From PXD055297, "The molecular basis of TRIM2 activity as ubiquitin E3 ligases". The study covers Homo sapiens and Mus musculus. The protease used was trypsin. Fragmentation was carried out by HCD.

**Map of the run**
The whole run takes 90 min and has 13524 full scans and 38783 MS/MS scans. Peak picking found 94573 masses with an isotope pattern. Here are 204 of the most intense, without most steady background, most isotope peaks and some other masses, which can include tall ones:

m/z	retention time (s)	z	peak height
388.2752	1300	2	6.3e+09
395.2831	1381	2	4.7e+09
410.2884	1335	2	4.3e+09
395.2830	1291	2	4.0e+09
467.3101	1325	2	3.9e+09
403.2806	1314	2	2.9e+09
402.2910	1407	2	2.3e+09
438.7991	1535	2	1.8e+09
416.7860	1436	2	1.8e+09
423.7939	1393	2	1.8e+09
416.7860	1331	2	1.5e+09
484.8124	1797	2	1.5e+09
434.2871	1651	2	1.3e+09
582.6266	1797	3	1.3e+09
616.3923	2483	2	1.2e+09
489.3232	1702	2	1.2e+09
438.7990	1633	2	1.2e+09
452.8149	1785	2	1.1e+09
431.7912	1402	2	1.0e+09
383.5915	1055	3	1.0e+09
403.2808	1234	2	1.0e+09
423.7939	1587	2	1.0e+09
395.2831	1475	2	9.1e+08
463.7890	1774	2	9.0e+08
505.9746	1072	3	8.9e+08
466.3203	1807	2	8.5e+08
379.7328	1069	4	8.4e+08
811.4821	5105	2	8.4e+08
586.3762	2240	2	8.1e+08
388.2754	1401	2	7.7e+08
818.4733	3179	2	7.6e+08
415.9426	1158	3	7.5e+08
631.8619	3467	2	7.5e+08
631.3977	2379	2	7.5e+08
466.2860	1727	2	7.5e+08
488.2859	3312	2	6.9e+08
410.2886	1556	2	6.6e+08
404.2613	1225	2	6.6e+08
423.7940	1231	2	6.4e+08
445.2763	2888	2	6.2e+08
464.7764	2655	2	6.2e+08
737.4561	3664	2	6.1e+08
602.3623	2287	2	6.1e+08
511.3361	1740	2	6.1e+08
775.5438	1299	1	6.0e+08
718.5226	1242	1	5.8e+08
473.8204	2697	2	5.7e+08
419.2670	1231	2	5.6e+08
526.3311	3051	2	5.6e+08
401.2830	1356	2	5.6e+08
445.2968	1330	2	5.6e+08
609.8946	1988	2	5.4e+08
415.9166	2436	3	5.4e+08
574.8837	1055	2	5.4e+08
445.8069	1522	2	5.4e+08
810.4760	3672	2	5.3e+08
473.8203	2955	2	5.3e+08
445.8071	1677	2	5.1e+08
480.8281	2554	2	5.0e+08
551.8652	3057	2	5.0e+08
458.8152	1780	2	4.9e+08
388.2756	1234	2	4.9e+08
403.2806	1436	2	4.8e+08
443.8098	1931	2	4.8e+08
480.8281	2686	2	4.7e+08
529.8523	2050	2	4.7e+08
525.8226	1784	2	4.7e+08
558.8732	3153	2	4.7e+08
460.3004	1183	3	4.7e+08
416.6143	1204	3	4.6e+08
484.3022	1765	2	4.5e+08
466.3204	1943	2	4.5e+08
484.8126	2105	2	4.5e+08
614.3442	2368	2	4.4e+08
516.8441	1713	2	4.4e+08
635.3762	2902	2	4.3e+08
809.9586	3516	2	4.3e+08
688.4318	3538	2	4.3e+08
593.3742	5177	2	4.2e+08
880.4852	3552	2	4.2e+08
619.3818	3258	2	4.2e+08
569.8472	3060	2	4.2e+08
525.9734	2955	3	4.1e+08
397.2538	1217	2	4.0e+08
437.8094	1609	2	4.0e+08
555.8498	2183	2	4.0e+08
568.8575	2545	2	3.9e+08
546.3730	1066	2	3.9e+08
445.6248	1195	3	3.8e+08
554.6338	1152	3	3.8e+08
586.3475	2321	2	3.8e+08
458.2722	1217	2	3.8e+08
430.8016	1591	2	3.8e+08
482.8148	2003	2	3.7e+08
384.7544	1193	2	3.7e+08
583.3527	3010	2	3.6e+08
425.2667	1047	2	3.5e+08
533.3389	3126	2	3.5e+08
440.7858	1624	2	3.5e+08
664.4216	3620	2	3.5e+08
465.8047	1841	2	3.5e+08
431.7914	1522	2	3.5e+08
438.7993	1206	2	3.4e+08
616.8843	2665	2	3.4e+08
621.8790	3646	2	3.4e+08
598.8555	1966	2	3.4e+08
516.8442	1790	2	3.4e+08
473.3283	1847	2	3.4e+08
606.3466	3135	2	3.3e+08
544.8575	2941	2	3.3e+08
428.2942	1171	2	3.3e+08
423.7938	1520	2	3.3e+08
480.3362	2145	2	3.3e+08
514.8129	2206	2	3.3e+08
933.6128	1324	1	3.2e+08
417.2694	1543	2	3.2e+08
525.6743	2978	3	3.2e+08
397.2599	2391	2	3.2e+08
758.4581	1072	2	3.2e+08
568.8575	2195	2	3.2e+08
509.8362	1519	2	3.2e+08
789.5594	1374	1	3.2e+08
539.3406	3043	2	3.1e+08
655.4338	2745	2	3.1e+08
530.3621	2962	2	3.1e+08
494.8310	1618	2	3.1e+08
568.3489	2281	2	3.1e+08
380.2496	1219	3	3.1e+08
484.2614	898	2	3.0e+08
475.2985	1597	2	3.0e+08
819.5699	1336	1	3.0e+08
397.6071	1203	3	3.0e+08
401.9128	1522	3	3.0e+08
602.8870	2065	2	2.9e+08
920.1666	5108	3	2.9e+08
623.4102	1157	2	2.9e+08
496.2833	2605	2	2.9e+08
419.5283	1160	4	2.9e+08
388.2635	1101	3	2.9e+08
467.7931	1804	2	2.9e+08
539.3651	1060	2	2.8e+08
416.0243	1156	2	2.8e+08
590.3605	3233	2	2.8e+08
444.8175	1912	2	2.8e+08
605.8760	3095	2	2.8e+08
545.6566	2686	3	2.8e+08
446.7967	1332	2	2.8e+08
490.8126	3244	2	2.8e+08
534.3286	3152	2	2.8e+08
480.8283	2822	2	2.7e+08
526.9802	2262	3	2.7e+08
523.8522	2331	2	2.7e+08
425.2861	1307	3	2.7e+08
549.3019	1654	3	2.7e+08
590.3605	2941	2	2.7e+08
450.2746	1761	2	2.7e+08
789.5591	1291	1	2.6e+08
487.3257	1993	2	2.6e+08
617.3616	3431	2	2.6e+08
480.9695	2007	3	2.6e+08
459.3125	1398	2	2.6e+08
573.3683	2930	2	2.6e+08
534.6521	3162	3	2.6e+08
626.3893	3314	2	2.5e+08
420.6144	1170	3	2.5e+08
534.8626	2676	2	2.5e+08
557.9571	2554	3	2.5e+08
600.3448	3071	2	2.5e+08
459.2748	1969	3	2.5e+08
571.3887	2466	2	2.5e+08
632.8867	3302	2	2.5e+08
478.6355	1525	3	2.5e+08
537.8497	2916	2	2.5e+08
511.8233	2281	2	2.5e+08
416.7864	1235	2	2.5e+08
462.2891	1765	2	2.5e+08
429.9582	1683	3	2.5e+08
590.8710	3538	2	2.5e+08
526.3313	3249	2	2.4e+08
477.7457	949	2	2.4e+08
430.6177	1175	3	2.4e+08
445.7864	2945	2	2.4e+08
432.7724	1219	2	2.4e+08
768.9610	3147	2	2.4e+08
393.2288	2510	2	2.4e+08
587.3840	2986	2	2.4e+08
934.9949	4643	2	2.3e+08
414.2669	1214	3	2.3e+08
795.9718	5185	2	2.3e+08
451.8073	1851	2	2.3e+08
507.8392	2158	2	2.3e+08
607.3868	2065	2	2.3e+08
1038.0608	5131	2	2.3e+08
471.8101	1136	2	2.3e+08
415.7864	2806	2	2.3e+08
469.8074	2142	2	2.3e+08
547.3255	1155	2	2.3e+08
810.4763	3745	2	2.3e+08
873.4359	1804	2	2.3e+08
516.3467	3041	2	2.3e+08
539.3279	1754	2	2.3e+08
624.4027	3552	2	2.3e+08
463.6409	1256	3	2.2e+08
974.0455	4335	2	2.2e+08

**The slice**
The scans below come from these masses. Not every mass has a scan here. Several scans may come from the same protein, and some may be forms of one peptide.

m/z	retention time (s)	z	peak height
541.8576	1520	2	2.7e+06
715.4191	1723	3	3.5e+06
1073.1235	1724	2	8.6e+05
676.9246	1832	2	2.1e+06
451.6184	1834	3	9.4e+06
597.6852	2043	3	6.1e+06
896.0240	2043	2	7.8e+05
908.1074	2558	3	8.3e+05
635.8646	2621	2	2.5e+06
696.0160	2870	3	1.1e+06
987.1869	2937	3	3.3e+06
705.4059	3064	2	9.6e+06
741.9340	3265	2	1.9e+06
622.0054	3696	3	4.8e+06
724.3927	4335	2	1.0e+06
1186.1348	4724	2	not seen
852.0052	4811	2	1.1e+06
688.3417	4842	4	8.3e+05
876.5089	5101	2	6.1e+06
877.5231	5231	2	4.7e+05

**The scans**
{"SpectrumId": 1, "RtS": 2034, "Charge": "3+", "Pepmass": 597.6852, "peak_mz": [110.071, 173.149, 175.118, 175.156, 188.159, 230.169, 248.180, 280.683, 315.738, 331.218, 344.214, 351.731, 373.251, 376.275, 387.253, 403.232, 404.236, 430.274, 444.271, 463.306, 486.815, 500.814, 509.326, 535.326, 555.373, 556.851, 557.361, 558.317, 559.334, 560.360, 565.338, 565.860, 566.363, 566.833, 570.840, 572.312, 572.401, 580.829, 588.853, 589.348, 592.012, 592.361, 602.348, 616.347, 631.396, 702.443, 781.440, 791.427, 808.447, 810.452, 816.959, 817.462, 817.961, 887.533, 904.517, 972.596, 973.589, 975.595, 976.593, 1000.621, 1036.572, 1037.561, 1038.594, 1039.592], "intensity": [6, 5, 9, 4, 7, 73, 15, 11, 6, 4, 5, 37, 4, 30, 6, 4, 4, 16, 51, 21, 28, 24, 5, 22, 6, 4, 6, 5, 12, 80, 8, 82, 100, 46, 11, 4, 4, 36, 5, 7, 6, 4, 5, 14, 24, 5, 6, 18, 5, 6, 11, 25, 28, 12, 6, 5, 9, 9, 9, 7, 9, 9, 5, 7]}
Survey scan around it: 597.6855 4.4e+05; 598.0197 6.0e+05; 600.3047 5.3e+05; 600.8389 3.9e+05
Best match: (tmt)-K(tmt)DANLC(cam)APSK(tmt) (prob. 0.99)
Interpreted peaks: y1 = 376.275; y2 = 463.306; y3 = 560.360; y3^2 = 280.683; y4 = 631.396; y5 = 791.427; y6 = 904.517; b2^2 = 351.731; b3^2 = 387.253; b4 = 887.533; b4^2 = 444.271; b5 = 1000.621; b5^2 = 500.814; b6^2 = 580.829; b7^2 = 616.347; b6-NH3^2 = 572.312; p-NH3^3 = 592.012; cleaved tag = 230.169

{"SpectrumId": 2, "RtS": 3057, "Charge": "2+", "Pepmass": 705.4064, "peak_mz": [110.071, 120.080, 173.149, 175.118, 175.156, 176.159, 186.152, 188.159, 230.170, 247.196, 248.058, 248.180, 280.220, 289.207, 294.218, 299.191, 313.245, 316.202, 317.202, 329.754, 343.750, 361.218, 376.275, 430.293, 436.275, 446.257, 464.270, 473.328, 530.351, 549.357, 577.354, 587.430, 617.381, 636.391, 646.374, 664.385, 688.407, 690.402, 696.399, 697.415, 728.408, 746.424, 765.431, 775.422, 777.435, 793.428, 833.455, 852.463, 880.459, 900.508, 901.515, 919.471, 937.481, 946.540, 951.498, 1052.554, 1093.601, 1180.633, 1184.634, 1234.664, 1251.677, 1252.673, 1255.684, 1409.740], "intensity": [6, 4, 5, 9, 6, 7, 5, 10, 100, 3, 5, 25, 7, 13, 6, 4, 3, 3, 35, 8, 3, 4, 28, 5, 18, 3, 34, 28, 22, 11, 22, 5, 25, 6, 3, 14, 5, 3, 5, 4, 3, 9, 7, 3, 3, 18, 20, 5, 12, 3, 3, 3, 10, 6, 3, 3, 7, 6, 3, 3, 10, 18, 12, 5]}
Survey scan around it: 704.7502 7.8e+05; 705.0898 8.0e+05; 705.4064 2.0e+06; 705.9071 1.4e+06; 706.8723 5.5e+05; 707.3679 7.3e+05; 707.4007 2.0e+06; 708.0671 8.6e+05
Best match: (tmt)-SFLSESGPK(tmt) (prob. 0.99)
Interpreted peaks: y1 = 376.275; y2 = 473.328; y3 = 530.351; y4 = 617.381; y5 = 746.424; y6 = 833.455; y7 = 946.540; y8 = 1093.601; b1 = 317.202; b2 = 464.270; b3 = 577.354; b4 = 664.385; b5 = 793.428; b6 = 880.459; b7 = 937.481; y5-H2O = 728.408; b2-H2O = 446.257; b4-H2O = 646.374; b5-H2O = 775.422; b7-H2O = 919.471; a1 = 289.207; a2 = 436.275; a3 = 549.357; a4 = 636.391; a5 = 765.431; a6 = 852.463; p-H2O^2 = 696.399; F immonium = 120.080; cleaved tag = 230.170

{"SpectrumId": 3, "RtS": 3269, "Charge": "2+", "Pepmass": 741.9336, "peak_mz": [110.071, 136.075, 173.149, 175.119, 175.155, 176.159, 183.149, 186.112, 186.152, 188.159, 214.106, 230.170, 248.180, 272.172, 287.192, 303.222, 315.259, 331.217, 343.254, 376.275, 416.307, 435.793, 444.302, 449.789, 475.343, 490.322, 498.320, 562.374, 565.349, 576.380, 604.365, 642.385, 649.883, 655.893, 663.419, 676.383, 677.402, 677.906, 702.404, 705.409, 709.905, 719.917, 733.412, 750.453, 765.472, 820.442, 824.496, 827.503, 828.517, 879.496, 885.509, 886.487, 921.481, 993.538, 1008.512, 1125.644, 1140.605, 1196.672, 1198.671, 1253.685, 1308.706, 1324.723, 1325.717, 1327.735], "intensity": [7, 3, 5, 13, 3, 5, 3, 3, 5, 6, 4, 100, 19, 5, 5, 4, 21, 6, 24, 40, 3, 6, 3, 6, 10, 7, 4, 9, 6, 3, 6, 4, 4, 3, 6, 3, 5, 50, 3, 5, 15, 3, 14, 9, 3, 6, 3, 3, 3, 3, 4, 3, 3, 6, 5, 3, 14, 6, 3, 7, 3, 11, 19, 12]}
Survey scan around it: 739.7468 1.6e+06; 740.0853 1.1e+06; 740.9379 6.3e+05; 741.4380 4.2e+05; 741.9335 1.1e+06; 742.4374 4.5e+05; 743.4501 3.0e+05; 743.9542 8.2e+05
Best match: (tmt)-IFNESTSVK(tmt) (prob. 0.99)
Interpreted peaks: y1 = 376.275; y2 = 475.343; y3 = 562.374; y4 = 663.419; y5 = 750.453; y6 = 879.496; y7 = 993.538; y8 = 1140.605; b1 = 343.254; b2 = 490.322; b3 = 604.365; b4 = 733.412; b5 = 820.442; b6 = 921.481; b7 = 1008.512; a1 = 315.259; a4 = 705.409; cleaved tag = 230.170

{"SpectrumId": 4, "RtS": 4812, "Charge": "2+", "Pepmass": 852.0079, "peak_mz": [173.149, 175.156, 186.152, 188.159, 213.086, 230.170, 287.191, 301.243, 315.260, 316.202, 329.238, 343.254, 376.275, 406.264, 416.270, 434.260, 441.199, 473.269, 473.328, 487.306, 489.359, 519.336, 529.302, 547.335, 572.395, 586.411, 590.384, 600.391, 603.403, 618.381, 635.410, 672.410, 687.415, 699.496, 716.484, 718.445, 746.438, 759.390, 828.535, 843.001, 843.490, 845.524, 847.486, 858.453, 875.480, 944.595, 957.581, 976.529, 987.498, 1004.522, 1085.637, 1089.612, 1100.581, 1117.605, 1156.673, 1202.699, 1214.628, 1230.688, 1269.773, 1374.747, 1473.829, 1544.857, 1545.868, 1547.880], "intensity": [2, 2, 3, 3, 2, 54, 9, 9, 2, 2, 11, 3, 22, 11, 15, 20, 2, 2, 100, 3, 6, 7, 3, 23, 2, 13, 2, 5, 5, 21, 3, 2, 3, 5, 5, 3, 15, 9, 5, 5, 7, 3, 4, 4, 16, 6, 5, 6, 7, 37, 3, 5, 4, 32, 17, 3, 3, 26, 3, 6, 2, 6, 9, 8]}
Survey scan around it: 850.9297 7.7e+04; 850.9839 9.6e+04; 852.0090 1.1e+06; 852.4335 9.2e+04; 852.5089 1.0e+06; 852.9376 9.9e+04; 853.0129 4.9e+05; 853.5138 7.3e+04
Best match: (tmt)-GFLAQEELLPK(tmt) (prob. 0.99)
Interpreted peaks: y1 = 376.275; y2 = 473.328; y3 = 586.411; y4 = 699.496; y5 = 828.535; y6 = 957.581; y7 = 1085.637; y8 = 1156.673; b1 = 287.191; b2 = 434.260; b4 = 618.381; b5 = 746.438; b6 = 875.480; b7 = 1004.522; b8 = 1117.605; b9 = 1230.688; b6-NH3 = 858.453; b7-NH3 = 987.498; b8-NH3 = 1100.581; a2 = 406.264; a4 = 590.384; a5 = 718.445; a6 = 847.486; a7 = 976.529; a8 = 1089.612; a9 = 1202.699; p-H2O^2 = 843.001; p-NH3^2 = 843.490; cleaved tag = 230.170
Probable co-eluting peptide: (tmt)-VSMPDVELNLK(tmt), charge 2, m/z 852.00; its peaks: b2 = 416.270; y2 = 489.359; y3 = 603.403; y4 = 716.484; b5 = 759.390; y5 = 845.524; y6 = 944.595; b9 = 1214.628; y10 = 1374.747

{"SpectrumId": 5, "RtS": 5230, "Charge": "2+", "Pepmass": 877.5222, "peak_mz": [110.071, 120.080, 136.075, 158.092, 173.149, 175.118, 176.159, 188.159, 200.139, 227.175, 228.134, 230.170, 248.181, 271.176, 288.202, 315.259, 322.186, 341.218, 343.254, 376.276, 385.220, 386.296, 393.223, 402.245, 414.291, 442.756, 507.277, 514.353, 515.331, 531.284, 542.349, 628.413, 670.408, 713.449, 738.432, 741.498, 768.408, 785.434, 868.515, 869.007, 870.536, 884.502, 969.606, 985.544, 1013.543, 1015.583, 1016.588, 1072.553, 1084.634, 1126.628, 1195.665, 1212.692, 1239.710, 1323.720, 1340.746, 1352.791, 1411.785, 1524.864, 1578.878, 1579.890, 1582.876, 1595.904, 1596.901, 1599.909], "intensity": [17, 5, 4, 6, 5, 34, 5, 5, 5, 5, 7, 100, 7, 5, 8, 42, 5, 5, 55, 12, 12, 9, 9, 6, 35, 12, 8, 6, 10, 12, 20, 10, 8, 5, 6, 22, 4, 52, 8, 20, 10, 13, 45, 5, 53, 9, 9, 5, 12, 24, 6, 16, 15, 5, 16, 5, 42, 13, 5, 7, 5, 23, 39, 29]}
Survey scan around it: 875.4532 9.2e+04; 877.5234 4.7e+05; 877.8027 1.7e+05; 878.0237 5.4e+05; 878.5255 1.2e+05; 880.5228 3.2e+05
Best match: (tmt)-LAQQDVEILLNLR (prob. 0.99)
Interpreted peaks: y1 = 175.118; y2 = 288.202; y3 = 402.245; y4 = 515.331; y5 = 628.413; y6 = 741.498; y7 = 870.536; y8 = 969.606; y9 = 1084.634; y10 = 1212.692; y11 = 1340.746; y12 = 1411.785; b1 = 343.254; b2 = 414.291; b3 = 542.349; b4 = 670.408; b5 = 785.434; b6 = 884.502; b7 = 1013.543; b8 = 1126.628; b9 = 1239.710; b10 = 1352.791; y1-NH3 = 158.092; y2-NH3 = 271.176; y3-NH3 = 385.220; y10-NH3 = 1195.665; y11-NH3 = 1323.720; b5-NH3 = 768.408; a1 = 315.259; a2 = 386.296; a3 = 514.353; a7 = 985.544; p-H2O^2 = 868.515; p-NH3^2 = 869.007; int(LN-CO) = 200.139; int(IL) = 227.175; int(LN) = 228.134; int(LLN) = 341.218; cleaved tag = 230.170

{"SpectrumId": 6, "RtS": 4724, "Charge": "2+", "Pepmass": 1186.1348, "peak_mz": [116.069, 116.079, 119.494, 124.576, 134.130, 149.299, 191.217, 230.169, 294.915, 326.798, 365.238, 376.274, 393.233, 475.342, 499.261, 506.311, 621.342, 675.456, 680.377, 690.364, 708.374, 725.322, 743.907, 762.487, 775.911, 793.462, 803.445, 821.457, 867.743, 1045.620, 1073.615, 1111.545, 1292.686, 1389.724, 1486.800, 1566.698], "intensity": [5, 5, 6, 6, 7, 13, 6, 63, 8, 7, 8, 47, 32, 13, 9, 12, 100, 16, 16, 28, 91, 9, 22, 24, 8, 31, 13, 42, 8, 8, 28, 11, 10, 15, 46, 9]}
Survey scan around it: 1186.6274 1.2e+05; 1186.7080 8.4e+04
Best match: (tmt)-YLDSIPPGQFM(ox)DSSLVK(tmt) (prob. 0.85)
Interpreted peaks: y1 = 376.274; y2 = 475.342; y4 = 675.456; y5 = 762.487; y12^2 = 775.911; b1 = 393.233; b2 = 506.311; b3 = 621.342; b4 = 708.374; b5 = 821.457; y12-CH4SO = 1486.800; y12-CH4SO^2 = 743.907; b4-H2O = 690.364; b5-H2O = 803.445; a1 = 365.238; a4 = 680.377; a5 = 793.462; cleaved tag = 230.169

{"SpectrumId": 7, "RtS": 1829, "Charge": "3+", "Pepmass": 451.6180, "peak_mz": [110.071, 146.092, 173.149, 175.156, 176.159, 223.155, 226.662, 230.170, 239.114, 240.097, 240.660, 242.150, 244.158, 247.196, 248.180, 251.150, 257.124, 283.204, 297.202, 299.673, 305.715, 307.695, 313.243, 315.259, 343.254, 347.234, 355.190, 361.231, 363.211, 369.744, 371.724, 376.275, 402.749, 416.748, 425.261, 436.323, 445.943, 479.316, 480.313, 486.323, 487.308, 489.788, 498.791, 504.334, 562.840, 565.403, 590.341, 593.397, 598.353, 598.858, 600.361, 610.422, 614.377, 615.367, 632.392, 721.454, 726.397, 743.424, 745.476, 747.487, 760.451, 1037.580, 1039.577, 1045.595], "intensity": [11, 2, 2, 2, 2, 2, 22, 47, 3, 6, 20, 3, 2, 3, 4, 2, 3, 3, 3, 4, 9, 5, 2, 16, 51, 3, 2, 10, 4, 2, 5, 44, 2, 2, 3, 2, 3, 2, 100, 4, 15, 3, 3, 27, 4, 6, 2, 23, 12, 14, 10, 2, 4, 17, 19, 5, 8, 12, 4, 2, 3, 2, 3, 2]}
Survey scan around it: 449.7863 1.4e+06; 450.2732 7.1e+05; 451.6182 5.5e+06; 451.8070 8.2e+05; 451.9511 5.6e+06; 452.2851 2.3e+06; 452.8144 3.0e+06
Best match: (tmt)-LHLQQQK(tmt) (prob. 0.99)
Interpreted peaks: y1 = 376.275; y2 = 504.334; y3 = 632.392; y4 = 760.451; b1 = 343.254; b2 = 480.313; b2^2 = 240.660; b3 = 593.397; b3^2 = 297.202; b4 = 721.454; b4^2 = 361.231; b5^2 = 425.261; y2-H2O = 486.323; y2-NH3 = 487.308; y2-NH3^2 = 244.158; y3-H2O = 614.377; y3-NH3 = 615.367; y4-NH3 = 743.424; b5-NH3^2 = 416.748; a1 = 315.259; a3 = 565.403; p-NH3^3 = 445.943; int(HL-CO) = 223.155; int(LQ) = 242.150; int(HL) = 251.150; int(QQ) = 257.124; H immonium = 110.071; cleaved tag = 230.170

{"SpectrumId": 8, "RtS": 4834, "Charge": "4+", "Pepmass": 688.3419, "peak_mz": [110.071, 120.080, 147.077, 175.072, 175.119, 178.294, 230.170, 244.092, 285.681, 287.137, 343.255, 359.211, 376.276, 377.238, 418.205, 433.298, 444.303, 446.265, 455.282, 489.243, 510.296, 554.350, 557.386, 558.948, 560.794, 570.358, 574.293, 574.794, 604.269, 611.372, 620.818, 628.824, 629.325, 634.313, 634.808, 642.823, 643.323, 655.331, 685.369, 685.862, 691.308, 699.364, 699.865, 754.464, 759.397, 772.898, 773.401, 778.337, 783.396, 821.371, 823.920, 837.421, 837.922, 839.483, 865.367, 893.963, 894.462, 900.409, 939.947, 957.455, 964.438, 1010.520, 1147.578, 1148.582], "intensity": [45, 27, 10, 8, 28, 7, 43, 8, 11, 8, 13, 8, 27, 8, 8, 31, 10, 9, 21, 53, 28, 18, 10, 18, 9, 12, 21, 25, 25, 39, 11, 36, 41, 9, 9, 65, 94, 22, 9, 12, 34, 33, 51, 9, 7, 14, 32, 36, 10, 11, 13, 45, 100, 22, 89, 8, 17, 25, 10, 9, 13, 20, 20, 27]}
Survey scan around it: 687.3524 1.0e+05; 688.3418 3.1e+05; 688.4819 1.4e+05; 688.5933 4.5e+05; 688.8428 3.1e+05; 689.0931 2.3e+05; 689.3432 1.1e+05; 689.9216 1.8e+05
Best match: (tmt)-FYDQLNHHIFELVSSSDANER (prob. 0.99)
Interpreted peaks: y1 = 175.119; y3 = 418.205; y4 = 489.243; y5 = 604.269; y6 = 691.308; y7 = 778.337; y8 = 865.367; y9 = 964.438; b1 = 377.238; b3 = 655.331; b4 = 783.396; b6 = 1010.520; b7 = 1147.578; b7^2 = 574.293; b8^2 = 642.823; b9^2 = 699.364; b10^2 = 772.898; b11^2 = 837.421; b12^2 = 893.963; y2-NH3 = 287.137; b8-NH3^2 = 634.313; int(SS-CO) = 147.077; int(SS) = 175.072; int(DQ) = 244.092; H immonium = 110.071; F immonium = 120.080; cleaved tag = 230.170; b7^2+i = 574.794; b8^2+i = 643.323; b9^2+i = 699.865; b7+i = 1148.582

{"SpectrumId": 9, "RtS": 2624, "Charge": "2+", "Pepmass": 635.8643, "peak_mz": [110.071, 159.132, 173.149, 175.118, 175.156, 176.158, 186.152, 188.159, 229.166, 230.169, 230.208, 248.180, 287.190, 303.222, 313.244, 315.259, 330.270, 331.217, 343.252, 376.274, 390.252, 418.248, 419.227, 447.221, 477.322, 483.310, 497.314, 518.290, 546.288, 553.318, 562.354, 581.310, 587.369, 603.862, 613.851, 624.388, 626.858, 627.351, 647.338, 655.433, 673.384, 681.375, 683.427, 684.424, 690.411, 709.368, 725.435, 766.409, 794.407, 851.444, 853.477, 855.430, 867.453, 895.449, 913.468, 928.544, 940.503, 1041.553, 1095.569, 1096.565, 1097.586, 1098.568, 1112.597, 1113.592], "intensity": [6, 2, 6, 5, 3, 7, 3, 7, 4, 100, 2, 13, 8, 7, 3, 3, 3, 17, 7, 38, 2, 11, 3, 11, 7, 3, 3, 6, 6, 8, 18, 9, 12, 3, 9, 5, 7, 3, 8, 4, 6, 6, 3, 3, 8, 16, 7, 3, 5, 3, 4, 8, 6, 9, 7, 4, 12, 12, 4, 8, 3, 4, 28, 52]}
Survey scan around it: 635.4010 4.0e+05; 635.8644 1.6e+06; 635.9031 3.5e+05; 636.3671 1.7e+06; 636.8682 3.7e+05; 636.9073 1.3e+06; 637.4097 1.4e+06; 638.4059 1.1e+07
Best match: (tmt)-GC(cam)VTFTK(tmt) (prob. 0.99)
Interpreted peaks: y1 = 376.274; y2 = 477.322; y3 = 624.388; y4 = 725.435; b1 = 287.190; b2 = 447.221; b3 = 546.288; b4 = 647.338; b5 = 794.407; b6 = 895.449; a2 = 419.227; a3 = 518.290; a5 = 766.409; a6 = 867.453; p-H2O^2 = 626.858; p-NH3^2 = 627.351; cleaved tag = 230.169

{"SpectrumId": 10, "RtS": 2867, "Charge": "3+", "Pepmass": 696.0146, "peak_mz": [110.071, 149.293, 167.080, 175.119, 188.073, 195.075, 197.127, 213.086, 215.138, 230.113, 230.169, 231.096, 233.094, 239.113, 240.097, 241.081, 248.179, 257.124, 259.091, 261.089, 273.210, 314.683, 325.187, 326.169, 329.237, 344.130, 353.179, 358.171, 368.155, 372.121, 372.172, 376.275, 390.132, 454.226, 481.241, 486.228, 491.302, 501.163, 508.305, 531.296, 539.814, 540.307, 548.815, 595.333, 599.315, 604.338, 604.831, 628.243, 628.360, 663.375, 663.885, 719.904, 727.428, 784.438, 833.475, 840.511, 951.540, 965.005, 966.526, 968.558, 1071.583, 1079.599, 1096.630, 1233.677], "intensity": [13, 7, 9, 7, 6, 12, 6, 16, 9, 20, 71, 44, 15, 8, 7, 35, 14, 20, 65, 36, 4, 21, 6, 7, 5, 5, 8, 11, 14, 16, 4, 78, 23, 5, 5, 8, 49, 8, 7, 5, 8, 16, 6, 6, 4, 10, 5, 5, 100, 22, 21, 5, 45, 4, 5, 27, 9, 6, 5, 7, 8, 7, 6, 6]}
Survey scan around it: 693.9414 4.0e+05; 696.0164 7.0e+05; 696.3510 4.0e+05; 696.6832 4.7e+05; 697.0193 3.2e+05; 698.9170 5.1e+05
Best match: EEMEEITQQQLVHDK(tmt) (prob. 0.99)
Interpreted peaks: y1 = 376.275; y2 = 491.302; y3 = 628.360; y3^2 = 314.683; y4 = 727.428; y5 = 840.511; y7 = 1096.630; y7^2 = 548.815; y9^2 = 663.375; y11^2 = 784.438; b2 = 259.091; b3 = 390.132; y6-NH3 = 951.540; y7-NH3 = 1079.599; y7-H2O^2 = 539.814; y7-NH3^2 = 540.307; y8-NH3^2 = 604.338; b2-H2O = 241.081; b3-H2O = 372.121; b4-H2O = 501.163; a2 = 231.096; int(IT-H2O) = 197.127; int(IT) = 215.138; int(TQ) = 230.113; int(EM-CO) = 233.094; int(QQ) = 257.124; int(EM) = 261.089; int(TQQ) = 358.171; int(TQQQ) = 486.228; H immonium = 110.071; cleaved tag = 230.169

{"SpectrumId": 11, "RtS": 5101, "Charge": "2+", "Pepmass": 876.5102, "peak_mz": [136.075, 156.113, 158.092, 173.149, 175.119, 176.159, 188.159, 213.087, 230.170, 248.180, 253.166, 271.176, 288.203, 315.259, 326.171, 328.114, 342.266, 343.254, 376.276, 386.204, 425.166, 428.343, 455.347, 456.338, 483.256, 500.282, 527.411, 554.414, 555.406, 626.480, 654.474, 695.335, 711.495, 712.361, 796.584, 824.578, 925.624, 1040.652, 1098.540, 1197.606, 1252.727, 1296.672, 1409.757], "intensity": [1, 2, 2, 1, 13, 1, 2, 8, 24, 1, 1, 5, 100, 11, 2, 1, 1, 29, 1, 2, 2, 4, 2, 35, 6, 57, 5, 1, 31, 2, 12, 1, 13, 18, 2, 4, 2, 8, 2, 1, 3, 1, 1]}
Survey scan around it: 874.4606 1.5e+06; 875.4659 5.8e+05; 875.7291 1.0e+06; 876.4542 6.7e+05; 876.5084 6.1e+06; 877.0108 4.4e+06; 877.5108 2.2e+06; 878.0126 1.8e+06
Best match: (tmt)-LLVVGITDPDPDIR (prob. 0.99)
Interpreted peaks: y1 = 175.119; y2 = 288.203; y4 = 500.282; y6 = 712.361; y10 = 1098.540; y11 = 1197.606; y12 = 1296.672; y13 = 1409.757; b1 = 343.254; b2 = 456.338; b3 = 555.406; b4 = 654.474; b5 = 711.495; b6 = 824.578; b7 = 925.624; b8 = 1040.652; b10 = 1252.727; y1-NH3 = 158.092; y2-NH3 = 271.176; y3-NH3 = 386.204; y4-NH3 = 483.256; y6-NH3 = 695.335; a1 = 315.259; a2 = 428.343; a3 = 527.411; a4 = 626.480; a6 = 796.584; int(DP) = 213.087; int(PDI) = 326.171; int(DPD) = 328.114; int(DPDP) = 425.166; cleaved tag = 230.170

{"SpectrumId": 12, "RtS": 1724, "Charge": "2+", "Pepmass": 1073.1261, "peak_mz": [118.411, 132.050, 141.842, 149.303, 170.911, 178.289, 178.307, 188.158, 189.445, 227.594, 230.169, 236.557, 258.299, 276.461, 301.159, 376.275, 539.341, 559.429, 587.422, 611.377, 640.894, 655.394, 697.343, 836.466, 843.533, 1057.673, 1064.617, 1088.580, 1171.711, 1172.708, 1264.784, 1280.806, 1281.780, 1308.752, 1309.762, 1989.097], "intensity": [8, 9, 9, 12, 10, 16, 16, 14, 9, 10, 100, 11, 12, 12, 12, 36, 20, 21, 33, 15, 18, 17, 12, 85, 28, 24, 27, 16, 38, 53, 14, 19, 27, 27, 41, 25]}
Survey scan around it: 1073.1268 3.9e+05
Best match: (tmt)-K(tmt)QQTLNHPEAYK(tmt) with an M+1 precursor (prob. 0.98)
Interpreted peaks: y1 = 376.275; y2 = 539.341; y5 = 836.466; b1 = 587.422; b3 = 843.533; b5 = 1057.673; b6 = 1171.711; b7 = 1308.752; a1 = 559.429; cleaved tag = 230.169; b6+i = 1172.708; b7+i = 1309.762

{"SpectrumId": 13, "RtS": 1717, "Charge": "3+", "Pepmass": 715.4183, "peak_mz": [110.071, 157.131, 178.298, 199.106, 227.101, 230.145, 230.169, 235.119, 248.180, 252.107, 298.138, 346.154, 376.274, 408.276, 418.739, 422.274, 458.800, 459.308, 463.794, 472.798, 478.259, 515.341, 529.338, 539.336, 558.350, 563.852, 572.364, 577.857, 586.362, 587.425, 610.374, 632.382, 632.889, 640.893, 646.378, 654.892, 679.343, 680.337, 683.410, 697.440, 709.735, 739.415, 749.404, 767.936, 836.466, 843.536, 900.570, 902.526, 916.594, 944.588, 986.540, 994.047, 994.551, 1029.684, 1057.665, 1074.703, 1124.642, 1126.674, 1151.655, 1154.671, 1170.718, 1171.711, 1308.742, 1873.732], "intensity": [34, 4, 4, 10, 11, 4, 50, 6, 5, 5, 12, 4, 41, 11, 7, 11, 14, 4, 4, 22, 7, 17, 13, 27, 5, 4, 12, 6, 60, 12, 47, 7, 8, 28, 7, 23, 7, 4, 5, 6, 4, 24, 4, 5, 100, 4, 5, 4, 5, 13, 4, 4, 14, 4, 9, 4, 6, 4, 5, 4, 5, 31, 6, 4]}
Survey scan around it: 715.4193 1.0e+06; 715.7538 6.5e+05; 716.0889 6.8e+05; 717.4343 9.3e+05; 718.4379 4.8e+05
Best match: (tmt)-K(tmt)QQTLNHPEAYK(tmt) (prob. 0.99)
Interpreted peaks: y1 = 376.274; y2 = 539.336; y3 = 610.374; y4 = 739.415; y5 = 836.466; y5^2 = 418.739; b1 = 587.425; b3 = 843.536; b3^2 = 422.274; b4 = 944.588; b4^2 = 472.798; b5 = 1057.665; b5^2 = 529.338; b6 = 1171.711; b6^2 = 586.362; b7^2 = 654.892; b9^2 = 767.936; y6-H2O^2 = 478.259; b4-H2O^2 = 463.794; b7-NH3^2 = 646.378; a4 = 916.594; a5 = 1029.684; p-NH3^3 = 709.735; int(PE-CO) = 199.106; int(PE) = 227.101; int(HP) = 235.119; int(NH) = 252.107; int(PEA) = 298.138; H immonium = 110.071; cleaved tag = 230.169

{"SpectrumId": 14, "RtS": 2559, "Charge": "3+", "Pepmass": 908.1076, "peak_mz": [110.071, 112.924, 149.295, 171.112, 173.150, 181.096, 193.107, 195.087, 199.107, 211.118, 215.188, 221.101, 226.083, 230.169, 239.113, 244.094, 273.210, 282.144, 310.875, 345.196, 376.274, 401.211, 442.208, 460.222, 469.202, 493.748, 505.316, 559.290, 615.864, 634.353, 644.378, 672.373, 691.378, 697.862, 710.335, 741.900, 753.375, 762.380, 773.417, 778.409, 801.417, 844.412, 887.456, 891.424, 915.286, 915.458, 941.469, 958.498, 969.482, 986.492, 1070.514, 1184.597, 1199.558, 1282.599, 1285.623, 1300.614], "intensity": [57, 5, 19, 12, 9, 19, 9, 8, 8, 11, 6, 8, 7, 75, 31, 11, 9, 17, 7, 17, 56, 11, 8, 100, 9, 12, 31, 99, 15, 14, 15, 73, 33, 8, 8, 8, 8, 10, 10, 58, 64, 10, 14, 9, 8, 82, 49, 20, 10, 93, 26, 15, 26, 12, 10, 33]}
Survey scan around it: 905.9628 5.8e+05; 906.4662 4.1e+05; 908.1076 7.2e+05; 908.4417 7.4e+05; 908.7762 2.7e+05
Best match: (tmt)-DDVIENAPTTHTEEYSGEEK(tmt) (prob. 0.99)
Interpreted peaks: y1 = 376.274; y2 = 505.316; y3 = 634.353; y4 = 691.378; y5 = 778.409; y6 = 941.469; y7 = 1070.514; y8 = 1199.558; y9 = 1300.614; b1 = 345.196; b2 = 460.222; b3 = 559.290; b4 = 672.373; b5 = 801.417; b6 = 915.458; b7 = 986.492; b9 = 1184.597; b12^2 = 762.380; b14^2 = 891.424; y9-H2O = 1282.599; y10-H2O^2 = 710.335; b2-H2O = 442.208; b12-H2O^2 = 753.375; a4 = 644.378; a5 = 773.417; a7 = 958.498; int(PT-CO) = 171.112; int(PT-H2O) = 181.096; int(PT) = 199.107; int(TH-CO) = 211.118; int(TH-H2O) = 221.101; int(EN-H2O) = 226.083; int(TH) = 239.113; int(EN) = 244.094; int(THTE) = 469.202; H immonium = 110.071; cleaved tag = 230.169

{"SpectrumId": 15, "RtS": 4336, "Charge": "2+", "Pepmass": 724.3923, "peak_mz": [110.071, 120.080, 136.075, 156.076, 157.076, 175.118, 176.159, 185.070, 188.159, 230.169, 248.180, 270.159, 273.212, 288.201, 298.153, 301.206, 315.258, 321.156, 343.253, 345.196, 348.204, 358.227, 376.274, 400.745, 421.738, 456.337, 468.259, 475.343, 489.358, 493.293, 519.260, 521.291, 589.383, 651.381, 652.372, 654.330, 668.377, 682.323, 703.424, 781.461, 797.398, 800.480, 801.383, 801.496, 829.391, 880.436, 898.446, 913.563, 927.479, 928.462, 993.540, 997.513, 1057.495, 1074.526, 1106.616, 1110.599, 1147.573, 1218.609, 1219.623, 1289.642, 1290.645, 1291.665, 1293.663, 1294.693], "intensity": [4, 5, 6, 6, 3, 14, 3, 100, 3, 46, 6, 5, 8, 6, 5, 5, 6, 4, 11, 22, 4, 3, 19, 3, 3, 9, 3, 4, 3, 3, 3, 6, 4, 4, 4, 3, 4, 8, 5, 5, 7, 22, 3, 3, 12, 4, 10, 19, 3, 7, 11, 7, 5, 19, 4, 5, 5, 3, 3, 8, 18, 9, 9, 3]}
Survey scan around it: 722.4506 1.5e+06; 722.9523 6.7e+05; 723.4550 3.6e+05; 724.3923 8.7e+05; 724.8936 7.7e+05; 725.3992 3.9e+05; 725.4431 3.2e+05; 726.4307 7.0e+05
Best match: (tmt)-AGYFETVLYR (prob. 0.99)
Interpreted peaks: y1 = 175.118; y5 = 651.381; y9 = 1147.573; b1 = 301.206; b2 = 358.227; b3 = 521.291; b5 = 797.398; b6 = 898.446; b7 = 997.513; b8 = 1110.599; y2-NH3 = 321.156; b6-H2O = 880.436; a1 = 273.212; a3 = 493.293; F immonium = 120.080; Y immonium = 136.075; cleaved tag = 230.169

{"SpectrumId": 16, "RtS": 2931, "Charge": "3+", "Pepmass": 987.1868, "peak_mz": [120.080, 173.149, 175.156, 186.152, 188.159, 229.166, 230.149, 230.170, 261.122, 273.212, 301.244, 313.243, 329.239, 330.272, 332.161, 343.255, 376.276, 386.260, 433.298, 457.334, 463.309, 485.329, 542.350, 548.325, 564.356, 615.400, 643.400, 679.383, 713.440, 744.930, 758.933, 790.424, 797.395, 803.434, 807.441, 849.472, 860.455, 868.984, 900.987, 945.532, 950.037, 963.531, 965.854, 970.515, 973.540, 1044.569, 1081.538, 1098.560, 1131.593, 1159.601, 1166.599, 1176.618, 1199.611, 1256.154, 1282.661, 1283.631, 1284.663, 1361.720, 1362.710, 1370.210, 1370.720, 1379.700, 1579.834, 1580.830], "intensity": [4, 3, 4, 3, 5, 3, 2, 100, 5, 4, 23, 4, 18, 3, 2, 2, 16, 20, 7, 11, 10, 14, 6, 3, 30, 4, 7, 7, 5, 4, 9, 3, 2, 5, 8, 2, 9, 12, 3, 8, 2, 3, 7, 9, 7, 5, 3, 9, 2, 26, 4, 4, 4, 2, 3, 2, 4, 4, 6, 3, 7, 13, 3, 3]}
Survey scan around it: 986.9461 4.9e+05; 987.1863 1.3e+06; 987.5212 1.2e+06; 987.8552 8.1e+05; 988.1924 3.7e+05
Best match: (tmt)-VGVGTC(cam)GIADK(tmt)PM(ox)TQYQDTSK(tmt) (prob. 0.99)
Interpreted peaks: y1 = 376.276; y2 = 463.309; y3 = 564.356; y4 = 679.383; y5 = 807.441; y6 = 970.515; y7 = 1098.560; y8 = 1199.611; y11^2 = 900.987; b1 = 329.239; b2 = 386.260; b3 = 485.329; b4 = 542.350; b5 = 643.400; b6 = 803.434; b7 = 860.455; b8 = 973.540; b9 = 1044.569; b10 = 1159.601; b11^2 = 758.933; y5-NH3 = 790.424; y7-NH3 = 1081.538; y10-CH4SO = 1379.700; y11-CH4SO^2 = 868.984; b20-H2O^2 = 1283.631; a1 = 301.244; a3 = 457.334; a5 = 615.400; p-CH4SO^3 = 965.854; cleaved tag = 230.170

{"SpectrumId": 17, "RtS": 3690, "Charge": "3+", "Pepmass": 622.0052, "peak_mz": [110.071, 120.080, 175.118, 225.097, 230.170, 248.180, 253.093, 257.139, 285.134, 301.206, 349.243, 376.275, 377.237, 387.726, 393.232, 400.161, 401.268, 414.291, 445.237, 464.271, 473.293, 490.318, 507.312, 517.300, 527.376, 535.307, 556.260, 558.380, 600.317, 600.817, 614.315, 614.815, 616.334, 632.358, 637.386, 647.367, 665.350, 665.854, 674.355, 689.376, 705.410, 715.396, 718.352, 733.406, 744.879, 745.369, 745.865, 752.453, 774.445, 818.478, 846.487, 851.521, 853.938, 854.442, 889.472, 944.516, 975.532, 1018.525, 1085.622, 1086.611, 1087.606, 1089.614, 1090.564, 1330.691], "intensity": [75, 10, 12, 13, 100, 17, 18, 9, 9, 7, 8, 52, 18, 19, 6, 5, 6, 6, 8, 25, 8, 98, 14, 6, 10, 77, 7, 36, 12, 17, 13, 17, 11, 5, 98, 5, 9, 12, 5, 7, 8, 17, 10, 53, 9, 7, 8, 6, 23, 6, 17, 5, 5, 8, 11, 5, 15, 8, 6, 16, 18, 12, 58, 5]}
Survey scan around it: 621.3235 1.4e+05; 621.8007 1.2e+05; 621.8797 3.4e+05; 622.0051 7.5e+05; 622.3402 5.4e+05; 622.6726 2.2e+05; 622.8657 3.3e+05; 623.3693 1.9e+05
Best match: (tmt)-FSAPTLEDHFNK(tmt) (prob. 0.99)
Interpreted peaks: y1 = 376.275; y2 = 490.318; y3 = 637.386; y4 = 774.445; y4^2 = 387.726; y5 = 889.472; y5^2 = 445.237; y9^2 = 665.350; b1 = 377.237; b2 = 464.271; b3 = 535.307; b4 = 632.358; b5 = 733.406; b6 = 846.487; b7 = 975.532; b8 = 1090.564; b9^2 = 614.315; y2-NH3 = 473.293; b3-H2O = 517.300; b5-H2O = 715.396; a1 = 349.243; a3 = 507.312; a5 = 705.410; p-NH3^3 = 616.334; int(DH-CO) = 225.097; int(DH) = 253.093; int(HF-CO) = 257.139; int(HF) = 285.134; int(DHF) = 400.161; int(PTLED) = 556.260; H immonium = 110.071; F immonium = 120.080; cleaved tag = 230.170; b9^2+i = 614.815; y9^2+i = 665.854

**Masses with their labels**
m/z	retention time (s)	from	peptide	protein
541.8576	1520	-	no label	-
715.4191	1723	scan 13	(tmt)-K(tmt)QQTLNHPEAYK(tmt)	Znf326
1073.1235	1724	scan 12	(tmt)-K(tmt)QQTLNHPEAYK(tmt) with an M+1 precursor	Znf326
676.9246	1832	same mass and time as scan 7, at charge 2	(tmt)-LHLQQQK(tmt)	Senp7
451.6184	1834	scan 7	(tmt)-LHLQQQK(tmt)	Senp7
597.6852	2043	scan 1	(tmt)-K(tmt)DANLC(cam)APSK(tmt)	Senp7
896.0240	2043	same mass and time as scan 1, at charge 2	(tmt)-K(tmt)DANLC(cam)APSK(tmt)	Senp7
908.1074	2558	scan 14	(tmt)-DDVIENAPTTHTEEYSGEEK(tmt)	a variant or close relative of Prmt5
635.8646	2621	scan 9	(tmt)-GC(cam)VTFTK(tmt)	Senp7
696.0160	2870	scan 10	EEMEEITQQQLVHDK(tmt)	Mtor
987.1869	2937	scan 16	(tmt)-VGVGTC(cam)GIADK(tmt)PM(ox)TQYQDTSK(tmt)	Smndc1
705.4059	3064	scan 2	(tmt)-SFLSESGPK(tmt)	Senp7
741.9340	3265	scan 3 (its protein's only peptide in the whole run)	(tmt)-IFNESTSVK(tmt)	Rexo1 (rests on one peptide)
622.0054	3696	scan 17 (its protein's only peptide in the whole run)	(tmt)-FSAPTLEDHFNK(tmt)	Mfap1a (or a close relative) (rests on one peptide)
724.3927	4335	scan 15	(tmt)-AGYFETVLYR	Prmt5
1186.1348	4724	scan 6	(tmt)-YLDSIPPGQFM(ox)DSSLVK(tmt)	-
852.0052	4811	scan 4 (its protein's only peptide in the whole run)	(tmt)-GFLAQEELLPK(tmt)	Nf2 (rests on one peptide)
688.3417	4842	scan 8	(tmt)-FYDQLNHHIFELVSSSDANER	Mtor
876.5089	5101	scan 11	(tmt)-LLVVGITDPDPDIR	Mtor
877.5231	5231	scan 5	(tmt)-LAQQDVEILLNLR	Rint1

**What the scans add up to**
- Scans 1, 2, 7 and 9: 4 peptides of Sentrin-specific protease 7 (Senp7, Q8BUH8). These scans cover residues 114-123, 214-222, 527-533 and 1027-1033 of its 1037 residues.
- Scans 8, 10 and 11: 3 peptides of Serine/threonine-protein kinase mTOR (Mtor, Q9JLN9). These scans cover residues 63-83, 284-298 and 659-672 of its 2549 residues.
- Scans 14 and 15: 2 peptides of Protein arginine N-methyltransferase 5 (Prmt5, Q8CIG8) or of its close relatives.